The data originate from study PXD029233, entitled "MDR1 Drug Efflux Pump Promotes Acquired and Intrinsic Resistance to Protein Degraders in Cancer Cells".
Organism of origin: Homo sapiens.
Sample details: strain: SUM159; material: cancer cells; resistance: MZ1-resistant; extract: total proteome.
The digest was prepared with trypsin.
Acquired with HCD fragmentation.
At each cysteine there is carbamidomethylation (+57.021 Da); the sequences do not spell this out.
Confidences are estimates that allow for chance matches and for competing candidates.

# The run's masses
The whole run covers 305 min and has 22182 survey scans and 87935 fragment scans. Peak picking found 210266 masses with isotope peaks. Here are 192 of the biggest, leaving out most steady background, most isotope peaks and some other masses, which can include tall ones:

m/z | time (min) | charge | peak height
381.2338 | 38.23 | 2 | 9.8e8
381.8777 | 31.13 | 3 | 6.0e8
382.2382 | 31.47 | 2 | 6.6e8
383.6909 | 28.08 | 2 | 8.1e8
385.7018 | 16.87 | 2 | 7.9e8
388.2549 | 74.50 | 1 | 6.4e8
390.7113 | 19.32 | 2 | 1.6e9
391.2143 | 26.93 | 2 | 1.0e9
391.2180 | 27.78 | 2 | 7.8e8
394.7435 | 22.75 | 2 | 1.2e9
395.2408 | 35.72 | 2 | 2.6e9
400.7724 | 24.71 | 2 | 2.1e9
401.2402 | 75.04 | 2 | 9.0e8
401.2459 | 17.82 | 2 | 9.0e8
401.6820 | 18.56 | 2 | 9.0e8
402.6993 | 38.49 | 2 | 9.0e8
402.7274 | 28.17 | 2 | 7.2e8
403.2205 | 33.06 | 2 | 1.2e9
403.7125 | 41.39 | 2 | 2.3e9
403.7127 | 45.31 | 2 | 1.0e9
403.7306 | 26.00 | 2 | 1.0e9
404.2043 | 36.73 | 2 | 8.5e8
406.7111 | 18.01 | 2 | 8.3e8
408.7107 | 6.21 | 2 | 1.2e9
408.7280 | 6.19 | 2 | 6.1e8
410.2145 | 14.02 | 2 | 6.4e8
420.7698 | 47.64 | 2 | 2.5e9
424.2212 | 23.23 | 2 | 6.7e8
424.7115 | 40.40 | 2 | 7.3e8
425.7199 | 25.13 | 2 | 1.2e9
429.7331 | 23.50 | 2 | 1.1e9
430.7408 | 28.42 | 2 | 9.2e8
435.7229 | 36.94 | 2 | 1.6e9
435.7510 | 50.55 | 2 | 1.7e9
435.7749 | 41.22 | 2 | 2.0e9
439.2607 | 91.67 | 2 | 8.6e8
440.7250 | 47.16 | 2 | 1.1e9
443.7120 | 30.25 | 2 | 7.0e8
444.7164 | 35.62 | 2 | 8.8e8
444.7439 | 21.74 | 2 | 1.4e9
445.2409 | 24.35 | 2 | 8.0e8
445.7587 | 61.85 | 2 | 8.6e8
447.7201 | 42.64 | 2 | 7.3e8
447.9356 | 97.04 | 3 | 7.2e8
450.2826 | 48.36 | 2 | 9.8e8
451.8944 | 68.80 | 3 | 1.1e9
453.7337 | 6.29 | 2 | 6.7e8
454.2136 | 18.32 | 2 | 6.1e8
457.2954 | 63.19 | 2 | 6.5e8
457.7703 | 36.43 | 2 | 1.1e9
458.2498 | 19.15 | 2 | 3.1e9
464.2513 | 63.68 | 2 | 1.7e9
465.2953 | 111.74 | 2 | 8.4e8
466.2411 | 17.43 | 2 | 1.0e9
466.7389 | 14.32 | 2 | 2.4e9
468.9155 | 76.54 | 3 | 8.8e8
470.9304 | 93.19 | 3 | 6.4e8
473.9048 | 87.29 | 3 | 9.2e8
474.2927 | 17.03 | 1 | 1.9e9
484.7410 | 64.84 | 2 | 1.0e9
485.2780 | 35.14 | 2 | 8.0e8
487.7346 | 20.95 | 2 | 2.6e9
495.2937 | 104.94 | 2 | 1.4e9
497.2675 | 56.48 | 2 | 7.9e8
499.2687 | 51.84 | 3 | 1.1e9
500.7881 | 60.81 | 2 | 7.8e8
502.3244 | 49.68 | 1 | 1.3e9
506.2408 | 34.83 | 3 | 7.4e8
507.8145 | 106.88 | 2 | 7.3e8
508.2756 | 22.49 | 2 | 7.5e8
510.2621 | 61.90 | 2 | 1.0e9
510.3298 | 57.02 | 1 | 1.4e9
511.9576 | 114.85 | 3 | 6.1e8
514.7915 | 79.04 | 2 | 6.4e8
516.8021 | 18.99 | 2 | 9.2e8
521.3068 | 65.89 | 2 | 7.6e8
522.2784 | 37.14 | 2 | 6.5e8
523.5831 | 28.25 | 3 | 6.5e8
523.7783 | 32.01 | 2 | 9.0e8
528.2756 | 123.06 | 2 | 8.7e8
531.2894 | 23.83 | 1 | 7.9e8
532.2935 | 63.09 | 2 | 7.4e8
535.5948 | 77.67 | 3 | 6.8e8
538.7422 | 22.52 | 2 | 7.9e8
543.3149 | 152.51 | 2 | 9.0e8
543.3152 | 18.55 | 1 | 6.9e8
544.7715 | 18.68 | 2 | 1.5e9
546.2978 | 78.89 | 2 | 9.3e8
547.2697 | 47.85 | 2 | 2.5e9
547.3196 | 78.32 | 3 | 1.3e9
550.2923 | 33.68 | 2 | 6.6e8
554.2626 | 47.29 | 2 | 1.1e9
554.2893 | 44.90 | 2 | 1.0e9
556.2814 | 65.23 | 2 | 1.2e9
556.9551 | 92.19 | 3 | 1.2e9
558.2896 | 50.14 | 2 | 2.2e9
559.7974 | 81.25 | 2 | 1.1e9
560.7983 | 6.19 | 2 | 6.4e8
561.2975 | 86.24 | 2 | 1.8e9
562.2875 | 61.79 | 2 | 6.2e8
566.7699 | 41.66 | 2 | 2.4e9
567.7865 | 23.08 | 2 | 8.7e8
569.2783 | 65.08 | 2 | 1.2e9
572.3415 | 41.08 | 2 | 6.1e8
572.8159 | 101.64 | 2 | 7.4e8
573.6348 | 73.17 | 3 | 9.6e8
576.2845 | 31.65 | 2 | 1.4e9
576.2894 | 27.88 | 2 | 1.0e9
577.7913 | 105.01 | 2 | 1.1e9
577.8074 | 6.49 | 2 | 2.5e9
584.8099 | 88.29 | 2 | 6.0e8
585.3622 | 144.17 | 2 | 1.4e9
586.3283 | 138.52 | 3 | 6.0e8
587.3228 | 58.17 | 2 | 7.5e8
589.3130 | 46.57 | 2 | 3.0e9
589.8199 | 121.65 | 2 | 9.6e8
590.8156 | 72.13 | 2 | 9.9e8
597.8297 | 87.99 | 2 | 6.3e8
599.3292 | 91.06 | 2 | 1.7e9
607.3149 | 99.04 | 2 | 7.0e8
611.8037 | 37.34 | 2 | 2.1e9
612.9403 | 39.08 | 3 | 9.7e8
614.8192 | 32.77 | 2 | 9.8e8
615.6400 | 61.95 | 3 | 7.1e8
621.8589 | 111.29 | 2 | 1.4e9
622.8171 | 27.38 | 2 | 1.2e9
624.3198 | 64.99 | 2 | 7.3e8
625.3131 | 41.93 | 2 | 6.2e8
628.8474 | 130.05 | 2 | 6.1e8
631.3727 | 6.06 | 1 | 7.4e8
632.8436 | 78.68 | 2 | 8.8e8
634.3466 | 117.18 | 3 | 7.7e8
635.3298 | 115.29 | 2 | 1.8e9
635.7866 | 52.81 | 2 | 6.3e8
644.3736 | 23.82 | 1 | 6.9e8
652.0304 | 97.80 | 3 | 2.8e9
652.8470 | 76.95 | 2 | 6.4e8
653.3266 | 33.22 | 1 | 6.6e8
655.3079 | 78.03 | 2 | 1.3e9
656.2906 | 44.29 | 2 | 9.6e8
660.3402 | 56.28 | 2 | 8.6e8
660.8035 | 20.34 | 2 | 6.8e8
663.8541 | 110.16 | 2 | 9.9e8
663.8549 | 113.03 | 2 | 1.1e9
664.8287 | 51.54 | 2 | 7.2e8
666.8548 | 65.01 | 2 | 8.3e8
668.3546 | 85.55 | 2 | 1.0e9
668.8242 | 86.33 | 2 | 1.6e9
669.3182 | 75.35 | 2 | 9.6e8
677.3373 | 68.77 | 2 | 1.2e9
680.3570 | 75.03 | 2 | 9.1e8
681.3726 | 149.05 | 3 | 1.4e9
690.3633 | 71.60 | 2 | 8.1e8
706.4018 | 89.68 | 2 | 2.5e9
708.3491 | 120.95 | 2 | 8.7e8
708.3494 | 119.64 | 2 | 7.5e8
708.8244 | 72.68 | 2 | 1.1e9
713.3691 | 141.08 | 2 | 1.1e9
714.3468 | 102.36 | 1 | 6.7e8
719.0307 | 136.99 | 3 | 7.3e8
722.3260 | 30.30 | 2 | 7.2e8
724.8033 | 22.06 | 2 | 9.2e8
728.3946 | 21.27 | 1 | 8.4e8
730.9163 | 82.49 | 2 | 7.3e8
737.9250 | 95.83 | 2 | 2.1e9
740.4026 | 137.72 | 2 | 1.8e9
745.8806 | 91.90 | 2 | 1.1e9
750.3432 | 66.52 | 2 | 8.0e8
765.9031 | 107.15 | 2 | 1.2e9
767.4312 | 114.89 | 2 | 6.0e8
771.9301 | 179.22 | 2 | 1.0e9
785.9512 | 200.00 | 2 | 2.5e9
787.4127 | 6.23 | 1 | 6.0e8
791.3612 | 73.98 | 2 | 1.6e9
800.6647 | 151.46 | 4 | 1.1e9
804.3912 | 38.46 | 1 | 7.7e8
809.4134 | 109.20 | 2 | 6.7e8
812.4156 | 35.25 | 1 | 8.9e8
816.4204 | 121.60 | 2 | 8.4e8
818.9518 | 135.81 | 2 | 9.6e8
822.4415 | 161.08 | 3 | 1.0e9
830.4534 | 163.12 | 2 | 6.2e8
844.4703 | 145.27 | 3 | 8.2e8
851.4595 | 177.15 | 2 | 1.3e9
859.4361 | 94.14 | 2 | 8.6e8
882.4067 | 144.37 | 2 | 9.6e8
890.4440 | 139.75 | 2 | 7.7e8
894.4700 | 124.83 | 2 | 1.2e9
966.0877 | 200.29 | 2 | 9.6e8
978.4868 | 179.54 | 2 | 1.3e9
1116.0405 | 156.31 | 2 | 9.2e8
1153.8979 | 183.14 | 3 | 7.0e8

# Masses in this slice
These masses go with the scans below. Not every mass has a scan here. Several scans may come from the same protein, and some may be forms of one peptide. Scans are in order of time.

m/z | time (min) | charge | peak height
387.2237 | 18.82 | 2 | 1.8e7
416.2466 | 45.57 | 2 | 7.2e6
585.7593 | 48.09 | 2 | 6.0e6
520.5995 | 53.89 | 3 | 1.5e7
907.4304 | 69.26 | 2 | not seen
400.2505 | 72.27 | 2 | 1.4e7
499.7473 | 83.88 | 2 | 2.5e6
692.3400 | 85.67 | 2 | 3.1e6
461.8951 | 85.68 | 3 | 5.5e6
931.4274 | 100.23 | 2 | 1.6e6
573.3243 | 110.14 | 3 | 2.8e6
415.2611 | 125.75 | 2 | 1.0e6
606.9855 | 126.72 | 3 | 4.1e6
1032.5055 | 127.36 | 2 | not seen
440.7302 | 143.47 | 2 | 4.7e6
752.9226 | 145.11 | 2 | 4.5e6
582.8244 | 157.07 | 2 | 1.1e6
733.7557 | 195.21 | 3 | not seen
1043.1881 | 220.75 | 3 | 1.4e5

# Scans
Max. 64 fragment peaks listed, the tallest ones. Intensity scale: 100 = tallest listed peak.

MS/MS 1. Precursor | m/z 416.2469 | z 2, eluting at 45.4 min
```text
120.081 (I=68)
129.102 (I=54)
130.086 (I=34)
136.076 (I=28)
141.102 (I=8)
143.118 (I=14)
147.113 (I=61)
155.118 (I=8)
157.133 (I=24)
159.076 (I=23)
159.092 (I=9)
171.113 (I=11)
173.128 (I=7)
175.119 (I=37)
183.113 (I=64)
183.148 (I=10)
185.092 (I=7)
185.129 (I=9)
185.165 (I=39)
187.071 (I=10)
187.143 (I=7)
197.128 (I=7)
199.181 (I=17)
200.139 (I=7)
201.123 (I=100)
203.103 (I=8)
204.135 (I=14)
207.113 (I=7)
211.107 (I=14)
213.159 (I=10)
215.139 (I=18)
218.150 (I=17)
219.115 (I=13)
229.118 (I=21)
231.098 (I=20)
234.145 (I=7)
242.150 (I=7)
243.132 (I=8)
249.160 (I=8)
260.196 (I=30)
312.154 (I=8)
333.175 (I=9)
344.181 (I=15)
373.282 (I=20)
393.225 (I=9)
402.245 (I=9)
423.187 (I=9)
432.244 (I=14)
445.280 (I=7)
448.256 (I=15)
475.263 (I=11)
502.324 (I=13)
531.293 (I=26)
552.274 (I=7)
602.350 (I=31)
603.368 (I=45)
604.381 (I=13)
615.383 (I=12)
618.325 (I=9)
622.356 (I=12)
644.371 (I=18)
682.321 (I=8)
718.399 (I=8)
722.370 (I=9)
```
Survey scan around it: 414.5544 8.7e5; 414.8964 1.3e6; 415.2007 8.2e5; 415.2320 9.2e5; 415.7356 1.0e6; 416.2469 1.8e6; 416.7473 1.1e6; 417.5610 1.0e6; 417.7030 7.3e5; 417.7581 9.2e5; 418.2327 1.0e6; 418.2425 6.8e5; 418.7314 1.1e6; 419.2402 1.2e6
Possible sequences:
1. EVTELIK (0.90)
What each peak is:
129.102  y1-H2O
130.086  y1-NH3
147.113  y1
201.123  a2
211.107  b2-H2O
229.118  b2
260.196  y2
312.154  b3-H2O
344.181  int. TEL
373.282  y3
502.324  y4
603.368  y5

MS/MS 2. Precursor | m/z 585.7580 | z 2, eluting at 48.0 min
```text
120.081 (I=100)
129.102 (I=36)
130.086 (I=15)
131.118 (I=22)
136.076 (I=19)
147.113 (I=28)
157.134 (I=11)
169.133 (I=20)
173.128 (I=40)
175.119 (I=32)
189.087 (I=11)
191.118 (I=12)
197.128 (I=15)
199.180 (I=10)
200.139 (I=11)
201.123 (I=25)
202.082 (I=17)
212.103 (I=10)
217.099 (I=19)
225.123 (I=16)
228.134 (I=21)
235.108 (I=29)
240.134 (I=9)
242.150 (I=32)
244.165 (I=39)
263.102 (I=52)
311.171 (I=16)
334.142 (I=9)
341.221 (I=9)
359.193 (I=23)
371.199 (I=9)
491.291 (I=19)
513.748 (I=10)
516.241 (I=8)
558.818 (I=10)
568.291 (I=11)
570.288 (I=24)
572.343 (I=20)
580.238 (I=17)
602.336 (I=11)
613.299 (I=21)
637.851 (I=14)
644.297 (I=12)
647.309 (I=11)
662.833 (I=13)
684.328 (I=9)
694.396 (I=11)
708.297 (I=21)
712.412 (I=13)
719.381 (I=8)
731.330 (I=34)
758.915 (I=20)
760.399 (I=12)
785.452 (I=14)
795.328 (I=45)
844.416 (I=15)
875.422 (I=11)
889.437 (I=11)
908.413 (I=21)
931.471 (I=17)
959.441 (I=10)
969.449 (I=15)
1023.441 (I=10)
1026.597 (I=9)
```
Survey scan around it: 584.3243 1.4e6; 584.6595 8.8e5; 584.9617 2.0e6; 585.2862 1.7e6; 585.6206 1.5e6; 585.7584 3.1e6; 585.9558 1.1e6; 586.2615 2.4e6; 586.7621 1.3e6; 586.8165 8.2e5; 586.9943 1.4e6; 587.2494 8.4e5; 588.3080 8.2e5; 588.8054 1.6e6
Possible sequences:
1. FDLSQEM[Oxidation]ER (0.99)
Source protein: Ankyrin repeat domain-containing protein 13A (ANKRD13A, Q8IZ07)
What each peak is:
120.081  F immonium
175.119  y1
235.108  a2
263.102  b2
516.241  y4-CH4SO
580.238  y4
644.297  y5-CH4SO
708.297  y5
731.330  y6-CH4SO
795.328  y6
844.416  y7-CH4SO
908.413  y7
959.441  y8-CH4SO
1023.441  y8

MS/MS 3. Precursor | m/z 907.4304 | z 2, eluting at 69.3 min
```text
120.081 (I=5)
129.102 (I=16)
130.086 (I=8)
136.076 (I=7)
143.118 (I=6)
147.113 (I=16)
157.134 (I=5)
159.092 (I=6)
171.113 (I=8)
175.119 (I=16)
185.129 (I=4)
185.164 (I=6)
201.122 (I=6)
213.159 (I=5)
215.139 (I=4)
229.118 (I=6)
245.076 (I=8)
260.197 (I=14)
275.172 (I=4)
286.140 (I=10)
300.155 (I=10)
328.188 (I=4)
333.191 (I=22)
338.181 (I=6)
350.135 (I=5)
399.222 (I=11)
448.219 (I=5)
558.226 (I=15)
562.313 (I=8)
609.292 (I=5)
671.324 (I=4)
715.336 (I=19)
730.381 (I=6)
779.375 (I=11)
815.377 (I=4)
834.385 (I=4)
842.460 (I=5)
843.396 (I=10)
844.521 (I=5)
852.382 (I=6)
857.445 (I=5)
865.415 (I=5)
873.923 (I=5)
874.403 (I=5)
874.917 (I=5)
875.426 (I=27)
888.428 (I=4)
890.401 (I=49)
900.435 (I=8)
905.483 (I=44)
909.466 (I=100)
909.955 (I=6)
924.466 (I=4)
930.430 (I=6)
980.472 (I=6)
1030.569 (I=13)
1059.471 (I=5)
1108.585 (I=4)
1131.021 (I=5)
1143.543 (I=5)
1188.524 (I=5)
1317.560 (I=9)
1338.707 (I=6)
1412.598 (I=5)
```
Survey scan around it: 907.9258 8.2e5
Possible sequences:
1. ALDEELYKQDSM[Oxidation]DLK (0.99)
Source protein: Glutamine--fructose-6-phosphate aminotransferase [isomerizing] 2 (GFPT2, O94808)
What each peak is:
129.102  y1-H2O
130.086  y1-NH3
136.076  Y immonium
147.113  y1
157.134  a2
185.129  b2
260.197  y2
300.155  b3
609.292  y5
671.324  b6
815.377  y13++
834.385  b7
852.382  y7
875.426  precursor-CH4SO++
980.472  y8
1143.543  y9
Likely also present: AVDLVEEESGAPGEEQR (2+), giving b2 171.113, y1 175.119, b3 286.140, b4 399.222, y6 715.336, y8 843.396, y9 930.430, y10 1059.471, y12 1317.560

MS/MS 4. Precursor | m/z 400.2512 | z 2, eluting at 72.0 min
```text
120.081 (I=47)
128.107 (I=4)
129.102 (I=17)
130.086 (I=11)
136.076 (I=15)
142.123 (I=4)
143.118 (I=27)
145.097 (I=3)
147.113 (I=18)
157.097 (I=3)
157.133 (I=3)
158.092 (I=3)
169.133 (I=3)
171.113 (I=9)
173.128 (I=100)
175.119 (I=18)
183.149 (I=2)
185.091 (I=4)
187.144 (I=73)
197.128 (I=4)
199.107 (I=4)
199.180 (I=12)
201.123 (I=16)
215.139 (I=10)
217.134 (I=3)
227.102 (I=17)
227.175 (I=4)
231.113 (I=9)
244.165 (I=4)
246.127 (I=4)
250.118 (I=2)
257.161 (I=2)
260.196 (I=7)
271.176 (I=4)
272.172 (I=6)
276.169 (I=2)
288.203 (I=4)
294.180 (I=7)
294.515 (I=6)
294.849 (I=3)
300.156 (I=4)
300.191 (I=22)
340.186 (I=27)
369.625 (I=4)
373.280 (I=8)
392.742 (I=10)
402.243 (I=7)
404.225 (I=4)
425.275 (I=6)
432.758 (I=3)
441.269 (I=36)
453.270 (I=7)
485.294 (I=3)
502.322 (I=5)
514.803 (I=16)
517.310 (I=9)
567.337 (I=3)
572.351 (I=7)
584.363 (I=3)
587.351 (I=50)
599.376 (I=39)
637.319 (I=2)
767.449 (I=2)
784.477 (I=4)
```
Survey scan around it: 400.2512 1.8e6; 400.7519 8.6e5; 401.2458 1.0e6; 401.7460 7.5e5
Possible sequences:
1. SLPELIK (0.75)
2. SLPEILK (0.20)
The I/L forms fit the peaks equally well.
Source protein: Glutamine--fructose-6-phosphate aminotransferase [isomerizing] 2 (GFPT2, O94808) (or a close relative)
What each peak is under the best match:
129.102  y1-H2O
130.086  y1-NH3
147.113  y1
173.128  a2
201.123  b2
260.196  y2
300.191  y5++
340.186  int. LPE
373.280  y3
453.270  int. LPEL
485.294  y4-NH3
502.322  y4
599.376  y5

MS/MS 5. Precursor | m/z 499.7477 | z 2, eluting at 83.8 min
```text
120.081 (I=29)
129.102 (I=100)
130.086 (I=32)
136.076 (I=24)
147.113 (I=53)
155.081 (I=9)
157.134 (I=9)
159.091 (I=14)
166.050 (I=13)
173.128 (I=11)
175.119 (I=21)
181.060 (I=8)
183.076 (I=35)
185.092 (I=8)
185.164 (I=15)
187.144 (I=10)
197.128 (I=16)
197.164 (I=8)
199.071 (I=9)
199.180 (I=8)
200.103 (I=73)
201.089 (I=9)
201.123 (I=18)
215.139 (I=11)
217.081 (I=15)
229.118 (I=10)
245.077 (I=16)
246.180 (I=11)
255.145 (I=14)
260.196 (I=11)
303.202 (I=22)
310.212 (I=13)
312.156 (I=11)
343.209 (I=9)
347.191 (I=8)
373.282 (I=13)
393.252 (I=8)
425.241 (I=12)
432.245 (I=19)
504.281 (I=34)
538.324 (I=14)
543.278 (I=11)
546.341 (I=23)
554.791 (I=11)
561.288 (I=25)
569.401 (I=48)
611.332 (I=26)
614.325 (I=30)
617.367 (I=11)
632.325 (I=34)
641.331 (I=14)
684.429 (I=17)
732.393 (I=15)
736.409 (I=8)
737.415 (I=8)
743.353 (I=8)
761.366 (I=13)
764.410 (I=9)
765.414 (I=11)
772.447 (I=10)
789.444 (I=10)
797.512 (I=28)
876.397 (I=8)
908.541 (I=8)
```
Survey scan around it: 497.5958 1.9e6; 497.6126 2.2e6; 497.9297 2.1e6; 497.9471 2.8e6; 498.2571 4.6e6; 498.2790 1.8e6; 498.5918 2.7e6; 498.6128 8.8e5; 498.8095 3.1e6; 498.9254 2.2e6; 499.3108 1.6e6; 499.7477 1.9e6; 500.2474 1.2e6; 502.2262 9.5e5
Possible sequences:
1. EDLTM[Oxidation]FVK (0.99)
Source protein: Prolyl 3-hydroxylase 2 (P3H2, Q8IVL5)
What each peak is:
120.081  F immonium
129.102  y1-H2O
130.086  y1-NH3
147.113  y1
217.081  a2
245.077  b2
246.180  y2
393.252  y3
641.331  y5
736.409  y6-H2O

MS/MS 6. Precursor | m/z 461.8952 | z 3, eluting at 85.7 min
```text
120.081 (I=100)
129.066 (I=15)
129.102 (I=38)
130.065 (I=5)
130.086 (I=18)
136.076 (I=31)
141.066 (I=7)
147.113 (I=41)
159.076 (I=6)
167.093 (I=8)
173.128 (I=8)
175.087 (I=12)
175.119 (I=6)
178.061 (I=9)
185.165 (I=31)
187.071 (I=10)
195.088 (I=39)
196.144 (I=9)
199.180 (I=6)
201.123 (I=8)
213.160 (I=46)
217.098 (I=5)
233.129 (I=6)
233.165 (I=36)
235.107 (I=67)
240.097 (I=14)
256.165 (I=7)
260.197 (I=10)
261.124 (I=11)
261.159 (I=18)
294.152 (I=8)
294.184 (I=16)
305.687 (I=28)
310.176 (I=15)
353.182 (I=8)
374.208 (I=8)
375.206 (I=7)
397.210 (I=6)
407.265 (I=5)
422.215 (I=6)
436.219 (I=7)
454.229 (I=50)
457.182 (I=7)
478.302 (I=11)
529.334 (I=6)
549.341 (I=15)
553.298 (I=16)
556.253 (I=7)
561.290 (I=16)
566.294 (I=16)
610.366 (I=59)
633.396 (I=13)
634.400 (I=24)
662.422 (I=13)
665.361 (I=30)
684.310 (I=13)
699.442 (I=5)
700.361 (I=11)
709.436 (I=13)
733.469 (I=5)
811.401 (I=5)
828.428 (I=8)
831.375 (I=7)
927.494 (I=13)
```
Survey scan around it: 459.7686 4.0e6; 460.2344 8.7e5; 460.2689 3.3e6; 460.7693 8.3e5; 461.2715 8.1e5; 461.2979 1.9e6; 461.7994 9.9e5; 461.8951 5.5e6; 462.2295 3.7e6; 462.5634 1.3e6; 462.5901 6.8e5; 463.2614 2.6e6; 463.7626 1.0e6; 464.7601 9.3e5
Possible sequences:
1. DFGHVQFVGSYK (0.99)
Source protein: EGF-like repeat and discoidin I-like domain-containing protein 3 (EDIL3, O43854)
What each peak is:
120.081  F immonium
129.102  y1-H2O
130.086  y1-NH3
136.076  Y immonium
147.113  y1
235.107  a2
310.176  y2
375.206  int. VQF
397.210  y3
422.215  int. GHVQ
436.219  y4-H2O
454.229  y4
457.182  b4
553.298  y5
556.253  b5
561.290  y10++
684.310  b6
700.361  y6
811.401  y7-NH3
828.428  y7
831.375  b7
927.494  y8

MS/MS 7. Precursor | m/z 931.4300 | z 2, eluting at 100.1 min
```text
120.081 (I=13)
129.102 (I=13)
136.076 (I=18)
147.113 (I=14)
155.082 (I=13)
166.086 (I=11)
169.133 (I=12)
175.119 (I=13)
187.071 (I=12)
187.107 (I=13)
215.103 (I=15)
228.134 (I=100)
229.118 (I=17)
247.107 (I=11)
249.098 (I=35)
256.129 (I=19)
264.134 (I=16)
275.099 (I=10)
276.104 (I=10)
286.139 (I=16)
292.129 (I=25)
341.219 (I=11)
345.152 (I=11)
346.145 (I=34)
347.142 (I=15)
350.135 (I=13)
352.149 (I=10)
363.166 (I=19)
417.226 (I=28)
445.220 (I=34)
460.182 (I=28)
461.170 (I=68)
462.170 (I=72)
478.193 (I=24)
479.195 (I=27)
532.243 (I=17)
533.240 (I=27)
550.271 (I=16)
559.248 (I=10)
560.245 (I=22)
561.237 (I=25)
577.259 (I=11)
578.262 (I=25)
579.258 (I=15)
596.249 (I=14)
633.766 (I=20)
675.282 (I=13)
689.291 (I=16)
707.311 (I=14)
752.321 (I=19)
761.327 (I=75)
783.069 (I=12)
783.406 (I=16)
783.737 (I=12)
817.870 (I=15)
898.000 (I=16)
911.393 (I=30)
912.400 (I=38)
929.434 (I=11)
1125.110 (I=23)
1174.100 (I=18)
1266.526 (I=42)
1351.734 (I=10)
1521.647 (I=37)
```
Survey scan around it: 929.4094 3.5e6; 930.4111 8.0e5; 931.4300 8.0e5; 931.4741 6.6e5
Possible sequences:
1. INIPGTPETDIDSSCSR (0.90)
Source protein: Adhesion G protein-coupled receptor F5 (ADGRF5, Q8IZF2)
What each peak is:
175.119  y1
228.134  b2
256.129  int. PGT
341.219  b3
596.249  y5
633.766  y11++
675.282  y12-H2O++
752.321  y14-H2O++
761.327  y14++
817.870  y15++
1266.526  y11
1521.647  y14

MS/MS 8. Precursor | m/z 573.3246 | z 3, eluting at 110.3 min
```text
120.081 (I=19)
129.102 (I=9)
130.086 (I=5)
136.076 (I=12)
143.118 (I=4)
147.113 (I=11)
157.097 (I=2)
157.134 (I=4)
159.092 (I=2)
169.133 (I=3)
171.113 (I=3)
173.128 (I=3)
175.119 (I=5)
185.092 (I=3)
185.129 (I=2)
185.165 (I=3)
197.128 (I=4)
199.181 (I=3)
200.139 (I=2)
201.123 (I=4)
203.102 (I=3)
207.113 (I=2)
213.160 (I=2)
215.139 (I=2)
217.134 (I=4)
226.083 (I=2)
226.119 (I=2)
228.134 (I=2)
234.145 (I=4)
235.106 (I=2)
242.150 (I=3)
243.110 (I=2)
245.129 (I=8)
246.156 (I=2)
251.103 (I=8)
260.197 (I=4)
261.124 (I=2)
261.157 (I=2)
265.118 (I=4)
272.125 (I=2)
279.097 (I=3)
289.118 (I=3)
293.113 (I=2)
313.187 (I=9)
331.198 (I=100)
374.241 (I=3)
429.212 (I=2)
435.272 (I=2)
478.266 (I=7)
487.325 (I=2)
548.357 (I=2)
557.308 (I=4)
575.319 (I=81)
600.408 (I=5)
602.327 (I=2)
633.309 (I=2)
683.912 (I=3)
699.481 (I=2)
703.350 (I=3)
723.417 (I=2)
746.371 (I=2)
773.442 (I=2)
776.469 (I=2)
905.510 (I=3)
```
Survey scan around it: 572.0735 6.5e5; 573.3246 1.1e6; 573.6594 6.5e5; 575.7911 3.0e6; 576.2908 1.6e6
Possible sequences:
1. GRVNFETNTVLLGGLK (0.90)
Source protein: Glutamine--fructose-6-phosphate aminotransferase [isomerizing] 2 (GFPT2, O94808)
What each peak is:
120.081  F immonium
129.102  y1-H2O
130.086  y1-NH3
147.113  y1
260.197  y2
374.241  y4
487.325  y5
600.408  y6
699.481  y7
703.350  b6

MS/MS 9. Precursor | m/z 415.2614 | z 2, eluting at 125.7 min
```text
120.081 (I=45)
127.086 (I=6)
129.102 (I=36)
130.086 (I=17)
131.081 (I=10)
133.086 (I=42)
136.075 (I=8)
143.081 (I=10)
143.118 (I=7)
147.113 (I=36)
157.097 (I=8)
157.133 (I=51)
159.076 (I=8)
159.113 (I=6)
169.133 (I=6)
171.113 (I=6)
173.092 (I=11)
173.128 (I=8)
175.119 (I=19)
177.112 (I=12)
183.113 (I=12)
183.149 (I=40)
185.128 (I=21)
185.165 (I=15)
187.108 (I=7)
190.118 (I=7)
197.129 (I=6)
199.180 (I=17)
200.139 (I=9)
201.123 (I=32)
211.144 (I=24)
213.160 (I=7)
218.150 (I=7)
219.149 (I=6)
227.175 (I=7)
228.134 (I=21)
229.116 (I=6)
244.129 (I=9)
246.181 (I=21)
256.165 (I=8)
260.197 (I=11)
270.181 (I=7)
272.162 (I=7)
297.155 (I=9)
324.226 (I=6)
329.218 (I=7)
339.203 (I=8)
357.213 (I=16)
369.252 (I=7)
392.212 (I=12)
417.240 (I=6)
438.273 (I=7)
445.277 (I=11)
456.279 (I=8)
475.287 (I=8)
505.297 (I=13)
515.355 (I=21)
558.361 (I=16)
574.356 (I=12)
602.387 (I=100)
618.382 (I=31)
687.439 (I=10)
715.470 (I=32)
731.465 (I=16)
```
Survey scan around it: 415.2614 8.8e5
Possible sequences:
1. TGIAQLVK (0.55)
Source protein: eIF-2-alpha kinase GCN2 (EIF2AK4, Q9P2K8), if the peptide is right
What each peak is:
129.102  y1-H2O
130.086  y1-NH3
131.081  a2
147.113  y1
159.076  b2
246.181  y2
272.162  b3
558.361  y5

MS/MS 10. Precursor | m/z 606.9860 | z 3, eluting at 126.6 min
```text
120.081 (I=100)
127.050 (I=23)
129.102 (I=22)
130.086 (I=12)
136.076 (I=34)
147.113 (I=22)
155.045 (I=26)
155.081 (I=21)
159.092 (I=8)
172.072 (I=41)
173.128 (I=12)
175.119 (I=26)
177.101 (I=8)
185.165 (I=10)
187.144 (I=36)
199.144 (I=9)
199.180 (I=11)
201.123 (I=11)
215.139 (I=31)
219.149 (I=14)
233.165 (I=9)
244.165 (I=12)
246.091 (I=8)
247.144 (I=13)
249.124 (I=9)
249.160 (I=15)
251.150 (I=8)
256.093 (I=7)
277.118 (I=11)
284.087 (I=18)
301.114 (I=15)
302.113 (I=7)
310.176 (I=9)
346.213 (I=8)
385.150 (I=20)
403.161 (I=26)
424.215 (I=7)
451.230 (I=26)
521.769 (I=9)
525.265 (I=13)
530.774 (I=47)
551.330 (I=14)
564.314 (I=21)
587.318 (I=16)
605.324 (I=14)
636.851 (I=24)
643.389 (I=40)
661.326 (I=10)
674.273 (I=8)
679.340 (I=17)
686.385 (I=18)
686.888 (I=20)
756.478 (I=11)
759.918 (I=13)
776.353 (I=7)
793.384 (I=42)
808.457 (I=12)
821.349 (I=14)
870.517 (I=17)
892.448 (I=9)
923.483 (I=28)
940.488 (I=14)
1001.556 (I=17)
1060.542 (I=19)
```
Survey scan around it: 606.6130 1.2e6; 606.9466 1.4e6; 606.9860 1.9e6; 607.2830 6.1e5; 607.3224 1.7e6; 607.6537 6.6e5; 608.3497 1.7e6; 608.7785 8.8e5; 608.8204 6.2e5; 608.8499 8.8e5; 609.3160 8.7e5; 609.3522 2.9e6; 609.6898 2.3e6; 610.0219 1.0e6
Possible sequences:
1. GNEFVVIHN[Deamidated]GIITNYK (0.99)
Source protein: Glutamine--fructose-6-phosphate aminotransferase [isomerizing] 2 (GFPT2, O94808)
What each peak is:
120.081  F immonium
129.102  y1-H2O
130.086  y1-NH3
136.076  Y immonium
147.113  y1
155.045  b2-NH3
172.072  b2
187.144  int. IT-CO
199.144  int. VV
215.139  int. IT
219.149  int. FV-CO
247.144  int. FV
249.124  int. EF-CO
251.150  int. IH
277.118  int. EF
284.087  b3-NH3
301.114  b3
310.176  y2
346.213  int. FVV
424.215  y3
521.769  y9-H2O++
525.265  y4
530.774  y9++
587.318  y10++
636.851  y11++
686.385  y12++
686.888  y12++ 13C
759.918  y13++
808.457  y7
923.483  y8
1060.542  y9

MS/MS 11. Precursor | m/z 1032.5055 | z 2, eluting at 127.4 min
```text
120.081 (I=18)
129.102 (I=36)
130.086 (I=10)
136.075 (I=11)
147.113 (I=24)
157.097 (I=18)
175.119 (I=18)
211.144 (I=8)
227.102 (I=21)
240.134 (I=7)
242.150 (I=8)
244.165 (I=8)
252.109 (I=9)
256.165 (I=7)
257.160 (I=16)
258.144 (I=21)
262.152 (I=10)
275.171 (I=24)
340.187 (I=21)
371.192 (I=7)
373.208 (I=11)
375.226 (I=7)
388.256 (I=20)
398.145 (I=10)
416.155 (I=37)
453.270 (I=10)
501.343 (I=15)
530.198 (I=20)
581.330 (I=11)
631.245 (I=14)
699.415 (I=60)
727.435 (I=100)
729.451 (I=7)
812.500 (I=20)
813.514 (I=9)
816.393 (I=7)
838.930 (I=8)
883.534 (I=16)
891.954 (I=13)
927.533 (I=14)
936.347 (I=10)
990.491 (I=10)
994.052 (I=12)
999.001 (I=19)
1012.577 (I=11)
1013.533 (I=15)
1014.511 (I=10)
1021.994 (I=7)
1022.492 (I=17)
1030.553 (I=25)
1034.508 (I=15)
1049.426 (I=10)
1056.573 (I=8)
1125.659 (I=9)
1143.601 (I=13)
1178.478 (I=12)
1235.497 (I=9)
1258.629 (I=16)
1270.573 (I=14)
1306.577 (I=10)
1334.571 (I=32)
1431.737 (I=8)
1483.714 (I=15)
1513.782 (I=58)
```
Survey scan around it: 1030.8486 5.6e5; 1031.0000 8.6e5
Possible sequences:
1. DYHNTSM[Oxidation]ALEGVPELLQK selected as M+3 (0.99)
Source protein: Ankyrin repeat domain-containing protein 13A (ANKRD13A, Q8IZ07)
What each peak is:
129.102  y1-H2O
130.086  y1-NH3
136.075  Y immonium
147.113  y1
157.097  int. GV
227.102  int. PE
242.150  int. LQ
252.109  int. HN
257.160  y2-H2O
258.144  y2-NH3
275.171  y2
340.187  int. PEL
371.192  int. ALEG
388.256  y3
398.145  b3-H2O
416.155  b3
453.270  int. PELL
501.343  y4
530.198  b4
581.330  int. PELLQ
631.245  b5
727.435  y6
883.534  y8
891.954  y16++
936.347  b8
999.001  precursor-CH4SO++
1012.577  y9
1021.994  precursor-H2O++
1022.492  precursor-NH3++
1049.426  b9
1125.659  y10
1178.478  b10
1235.497  b11
1270.573  b12-CH4SO
1306.577  a12
1334.571  b12
1513.782  y14-H2O

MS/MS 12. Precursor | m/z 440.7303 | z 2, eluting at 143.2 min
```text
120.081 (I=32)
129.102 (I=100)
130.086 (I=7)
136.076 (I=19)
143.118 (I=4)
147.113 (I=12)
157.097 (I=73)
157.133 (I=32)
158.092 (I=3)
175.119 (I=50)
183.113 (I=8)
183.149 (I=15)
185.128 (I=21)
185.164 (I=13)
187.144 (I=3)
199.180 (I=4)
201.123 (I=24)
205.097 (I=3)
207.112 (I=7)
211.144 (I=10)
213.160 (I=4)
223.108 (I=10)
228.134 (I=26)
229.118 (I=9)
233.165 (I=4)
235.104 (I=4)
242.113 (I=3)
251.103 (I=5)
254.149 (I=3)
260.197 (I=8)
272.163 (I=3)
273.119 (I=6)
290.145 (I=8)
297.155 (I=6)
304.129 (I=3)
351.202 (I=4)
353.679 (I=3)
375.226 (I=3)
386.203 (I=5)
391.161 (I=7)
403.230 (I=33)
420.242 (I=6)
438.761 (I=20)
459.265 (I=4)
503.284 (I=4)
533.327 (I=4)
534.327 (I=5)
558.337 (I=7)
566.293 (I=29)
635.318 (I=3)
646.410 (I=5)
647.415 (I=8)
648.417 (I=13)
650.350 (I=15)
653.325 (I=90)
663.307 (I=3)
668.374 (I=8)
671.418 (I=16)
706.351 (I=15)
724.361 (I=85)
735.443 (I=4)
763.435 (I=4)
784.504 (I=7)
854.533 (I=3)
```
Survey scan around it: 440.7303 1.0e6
Possible sequences:
1. INSDYLR (0.60)
What each peak is:
136.076  Y immonium
158.092  y1-NH3
175.119  y1
228.134  b2
297.155  b3-H2O
566.293  y4
635.318  y5-H2O
653.325  y5

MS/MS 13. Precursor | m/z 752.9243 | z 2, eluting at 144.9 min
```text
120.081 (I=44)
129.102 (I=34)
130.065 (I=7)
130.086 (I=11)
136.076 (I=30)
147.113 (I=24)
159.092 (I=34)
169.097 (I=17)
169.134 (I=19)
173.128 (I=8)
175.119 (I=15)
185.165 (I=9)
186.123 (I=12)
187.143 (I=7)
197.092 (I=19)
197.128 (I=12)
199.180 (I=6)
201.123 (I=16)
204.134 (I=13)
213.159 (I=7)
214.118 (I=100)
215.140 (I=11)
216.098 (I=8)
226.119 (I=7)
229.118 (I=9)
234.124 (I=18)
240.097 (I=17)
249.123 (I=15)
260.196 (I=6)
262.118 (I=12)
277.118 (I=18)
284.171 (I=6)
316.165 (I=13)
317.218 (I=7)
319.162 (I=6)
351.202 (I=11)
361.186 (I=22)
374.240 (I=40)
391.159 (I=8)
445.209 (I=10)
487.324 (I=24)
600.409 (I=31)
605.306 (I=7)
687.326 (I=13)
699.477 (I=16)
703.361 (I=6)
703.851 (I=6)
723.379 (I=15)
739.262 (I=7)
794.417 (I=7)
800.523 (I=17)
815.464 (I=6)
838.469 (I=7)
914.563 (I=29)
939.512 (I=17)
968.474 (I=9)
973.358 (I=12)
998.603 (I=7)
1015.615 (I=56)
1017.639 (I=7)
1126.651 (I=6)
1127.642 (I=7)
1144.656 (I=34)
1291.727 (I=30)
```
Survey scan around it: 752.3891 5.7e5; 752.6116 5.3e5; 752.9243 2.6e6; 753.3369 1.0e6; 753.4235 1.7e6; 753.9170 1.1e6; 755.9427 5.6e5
Compared with scan 8, this peptide measures about 213.12 Da lighter. Recurring here: that scan's y1, y2, y4, y5, y6 and y7.
Possible sequences:
1. VNFETNTVLLGGLK (0.99)
Source protein: Glutamine--fructose-6-phosphate aminotransferase [isomerizing] 2 (GFPT2, O94808)
What each peak is:
120.081  F immonium
129.102  y1-H2O
130.086  y1-NH3
147.113  y1
173.128  int. TV-CO
185.165  int. VL-CO
186.123  a2
197.092  b2-NH3
201.123  int. TV
213.159  int. VL
214.118  b2
216.098  int. TN
234.124  int. NF-CO
249.123  int. FE-CO
260.196  y2
262.118  int. NF
277.118  int. FE
317.218  y3
361.186  b3
374.240  y4
391.159  int. NFE
487.324  y5
600.409  y6
699.477  y7
800.523  y8
914.563  y9
1015.615  y10
1126.651  y11-H2O
1144.656  y11
1291.727  y12

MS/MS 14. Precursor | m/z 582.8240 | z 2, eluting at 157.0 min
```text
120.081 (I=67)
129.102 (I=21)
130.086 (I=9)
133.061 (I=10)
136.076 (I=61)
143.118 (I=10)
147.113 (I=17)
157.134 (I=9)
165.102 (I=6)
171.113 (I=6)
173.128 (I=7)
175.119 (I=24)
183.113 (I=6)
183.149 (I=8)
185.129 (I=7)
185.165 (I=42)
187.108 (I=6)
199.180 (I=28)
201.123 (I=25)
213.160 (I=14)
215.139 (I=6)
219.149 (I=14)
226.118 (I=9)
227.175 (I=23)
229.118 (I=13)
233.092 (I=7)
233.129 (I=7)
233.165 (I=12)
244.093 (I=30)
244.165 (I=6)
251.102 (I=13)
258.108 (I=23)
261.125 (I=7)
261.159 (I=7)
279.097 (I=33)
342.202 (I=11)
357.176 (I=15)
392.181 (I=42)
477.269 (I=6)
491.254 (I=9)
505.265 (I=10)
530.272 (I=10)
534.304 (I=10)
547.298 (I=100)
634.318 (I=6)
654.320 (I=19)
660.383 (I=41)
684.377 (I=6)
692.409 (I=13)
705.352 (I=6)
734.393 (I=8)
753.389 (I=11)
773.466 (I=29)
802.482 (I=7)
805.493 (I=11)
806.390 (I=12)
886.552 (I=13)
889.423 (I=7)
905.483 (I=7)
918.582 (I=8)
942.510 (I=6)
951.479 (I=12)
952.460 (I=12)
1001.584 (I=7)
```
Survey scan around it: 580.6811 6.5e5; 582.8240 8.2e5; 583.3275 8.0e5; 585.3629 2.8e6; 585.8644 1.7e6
Possible sequences:
1. YDLLIPQFR (0.99)
Source protein: eIF-2-alpha kinase GCN2 (EIF2AK4, Q9P2K8)
What each peak is:
120.081  F immonium
136.076  Y immonium
175.119  y1
199.180  int. LL-CO
201.123  int. DL-CO
226.118  int. PQ
227.175  int. LL
229.118  int. DL
251.102  a2
279.097  b2
342.202  int. DLL
392.181  b3
477.269  a4
505.265  b4
530.272  y4-NH3
547.298  y4
660.383  y5
773.466  y6
886.552  y7
1001.584  y8

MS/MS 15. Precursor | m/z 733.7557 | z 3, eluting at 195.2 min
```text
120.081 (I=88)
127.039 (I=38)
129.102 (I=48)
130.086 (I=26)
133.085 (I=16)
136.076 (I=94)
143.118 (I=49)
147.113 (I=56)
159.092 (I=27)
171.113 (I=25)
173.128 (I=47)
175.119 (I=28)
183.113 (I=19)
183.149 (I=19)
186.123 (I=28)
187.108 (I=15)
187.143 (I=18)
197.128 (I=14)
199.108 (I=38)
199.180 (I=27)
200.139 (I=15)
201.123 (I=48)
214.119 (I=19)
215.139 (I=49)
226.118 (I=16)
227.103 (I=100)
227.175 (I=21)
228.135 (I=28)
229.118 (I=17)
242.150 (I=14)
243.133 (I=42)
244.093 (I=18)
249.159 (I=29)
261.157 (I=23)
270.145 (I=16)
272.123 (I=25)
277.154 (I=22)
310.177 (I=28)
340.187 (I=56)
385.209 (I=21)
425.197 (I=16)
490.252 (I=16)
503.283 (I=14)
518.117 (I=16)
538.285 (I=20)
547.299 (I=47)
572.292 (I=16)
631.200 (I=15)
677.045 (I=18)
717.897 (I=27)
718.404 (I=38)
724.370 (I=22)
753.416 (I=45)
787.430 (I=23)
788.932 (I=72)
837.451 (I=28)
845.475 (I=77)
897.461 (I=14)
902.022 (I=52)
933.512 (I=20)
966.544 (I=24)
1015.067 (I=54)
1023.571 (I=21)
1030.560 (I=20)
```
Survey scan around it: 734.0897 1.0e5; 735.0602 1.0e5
Possible sequences:
1. AVPEILAAGGRYDLLIPQFR (0.90)
Source protein: eIF-2-alpha kinase GCN2 (EIF2AK4, Q9P2K8)
What each peak is:
120.081  F immonium
136.076  Y immonium
143.118  a2
171.113  b2
175.119  y1
340.187  int. PEI
547.299  y4
677.045  y18+++
717.897  y12++
718.404  y12++ 13C
753.416  y13++
788.932  y14++
845.475  y15++
902.022  y16++
966.544  y17++
1015.067  y18++

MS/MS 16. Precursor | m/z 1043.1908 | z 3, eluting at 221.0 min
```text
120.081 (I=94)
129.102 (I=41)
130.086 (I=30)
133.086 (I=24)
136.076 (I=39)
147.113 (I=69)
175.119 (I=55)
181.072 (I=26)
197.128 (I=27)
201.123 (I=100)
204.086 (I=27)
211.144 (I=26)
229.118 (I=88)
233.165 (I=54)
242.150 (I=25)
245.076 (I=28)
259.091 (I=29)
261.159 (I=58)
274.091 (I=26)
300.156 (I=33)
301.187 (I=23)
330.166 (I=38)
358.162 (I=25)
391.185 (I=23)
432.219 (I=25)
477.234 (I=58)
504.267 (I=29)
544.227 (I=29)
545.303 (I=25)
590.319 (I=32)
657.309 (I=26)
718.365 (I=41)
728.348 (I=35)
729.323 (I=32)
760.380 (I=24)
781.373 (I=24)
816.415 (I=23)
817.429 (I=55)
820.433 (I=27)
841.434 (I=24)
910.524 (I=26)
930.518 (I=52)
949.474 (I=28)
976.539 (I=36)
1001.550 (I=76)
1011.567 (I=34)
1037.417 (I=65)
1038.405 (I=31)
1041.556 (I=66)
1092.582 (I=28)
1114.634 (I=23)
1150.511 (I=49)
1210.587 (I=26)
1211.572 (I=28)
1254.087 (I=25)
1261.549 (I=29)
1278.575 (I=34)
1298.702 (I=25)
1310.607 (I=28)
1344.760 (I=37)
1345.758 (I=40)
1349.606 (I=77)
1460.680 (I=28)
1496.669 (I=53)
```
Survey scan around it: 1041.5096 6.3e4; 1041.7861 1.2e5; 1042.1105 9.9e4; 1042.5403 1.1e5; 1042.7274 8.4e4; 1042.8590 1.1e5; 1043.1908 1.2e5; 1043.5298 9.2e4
Possible sequences: none found

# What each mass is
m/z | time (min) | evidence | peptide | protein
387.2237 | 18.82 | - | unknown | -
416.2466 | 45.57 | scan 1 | EVTELIK | -
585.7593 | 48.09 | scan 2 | FDLSQEM[Oxidation]ER | ANKRD13A
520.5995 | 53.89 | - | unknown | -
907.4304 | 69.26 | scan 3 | ALDEELYKQDSM[Oxidation]DLK | GFPT2
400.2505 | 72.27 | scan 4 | SLPELIK (I or L uncertain) | GFPT2 (or a close relative)
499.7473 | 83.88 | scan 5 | EDLTM[Oxidation]FVK | P3H2
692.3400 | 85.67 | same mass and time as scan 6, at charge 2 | DFGHVQFVGSYK | EDIL3
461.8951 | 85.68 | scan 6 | DFGHVQFVGSYK | EDIL3
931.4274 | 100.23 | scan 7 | INIPGTPETDIDSSCSR | ADGRF5
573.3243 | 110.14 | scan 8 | GRVNFETNTVLLGGLK | GFPT2
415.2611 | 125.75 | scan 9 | TGIAQLVK (uncertain) | EIF2AK4, if the peptide is right
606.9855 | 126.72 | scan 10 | GNEFVVIHN[Deamidated]GIITNYK | GFPT2
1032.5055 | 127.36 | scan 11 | DYHNTSM[Oxidation]ALEGVPELLQK selected as M+3 | ANKRD13A
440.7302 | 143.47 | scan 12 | INSDYLR (uncertain) | -
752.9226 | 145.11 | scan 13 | VNFETNTVLLGGLK | GFPT2
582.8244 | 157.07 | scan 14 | YDLLIPQFR | EIF2AK4
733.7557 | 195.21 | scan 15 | AVPEILAAGGRYDLLIPQFR | EIF2AK4
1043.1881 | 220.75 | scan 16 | unknown | -

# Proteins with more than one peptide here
- Scans 2 and 11: 2 peptides of Ankyrin repeat domain-containing protein 13A (ANKRD13A, Q8IZ07). These scans cover residues 98-115 and 202-210 of its 590 residues.
- Scans 3, 4, 8, 10 and 13: 5 peptides of Glutamine--fructose-6-phosphate aminotransferase [isomerizing] 2 (GFPT2, O94808). These scans cover residues 65-79, 112-127, 343-358 and 513-519 of its 682 residues. 1 of the peptides could also come from a close relative.
- Scans 14 and 15: 2 peptides of eIF-2-alpha kinase GCN2 (EIF2AK4, Q9P2K8). These scans cover residues 1341-1360 of its 1649 residues. Scan 9 may belong here too.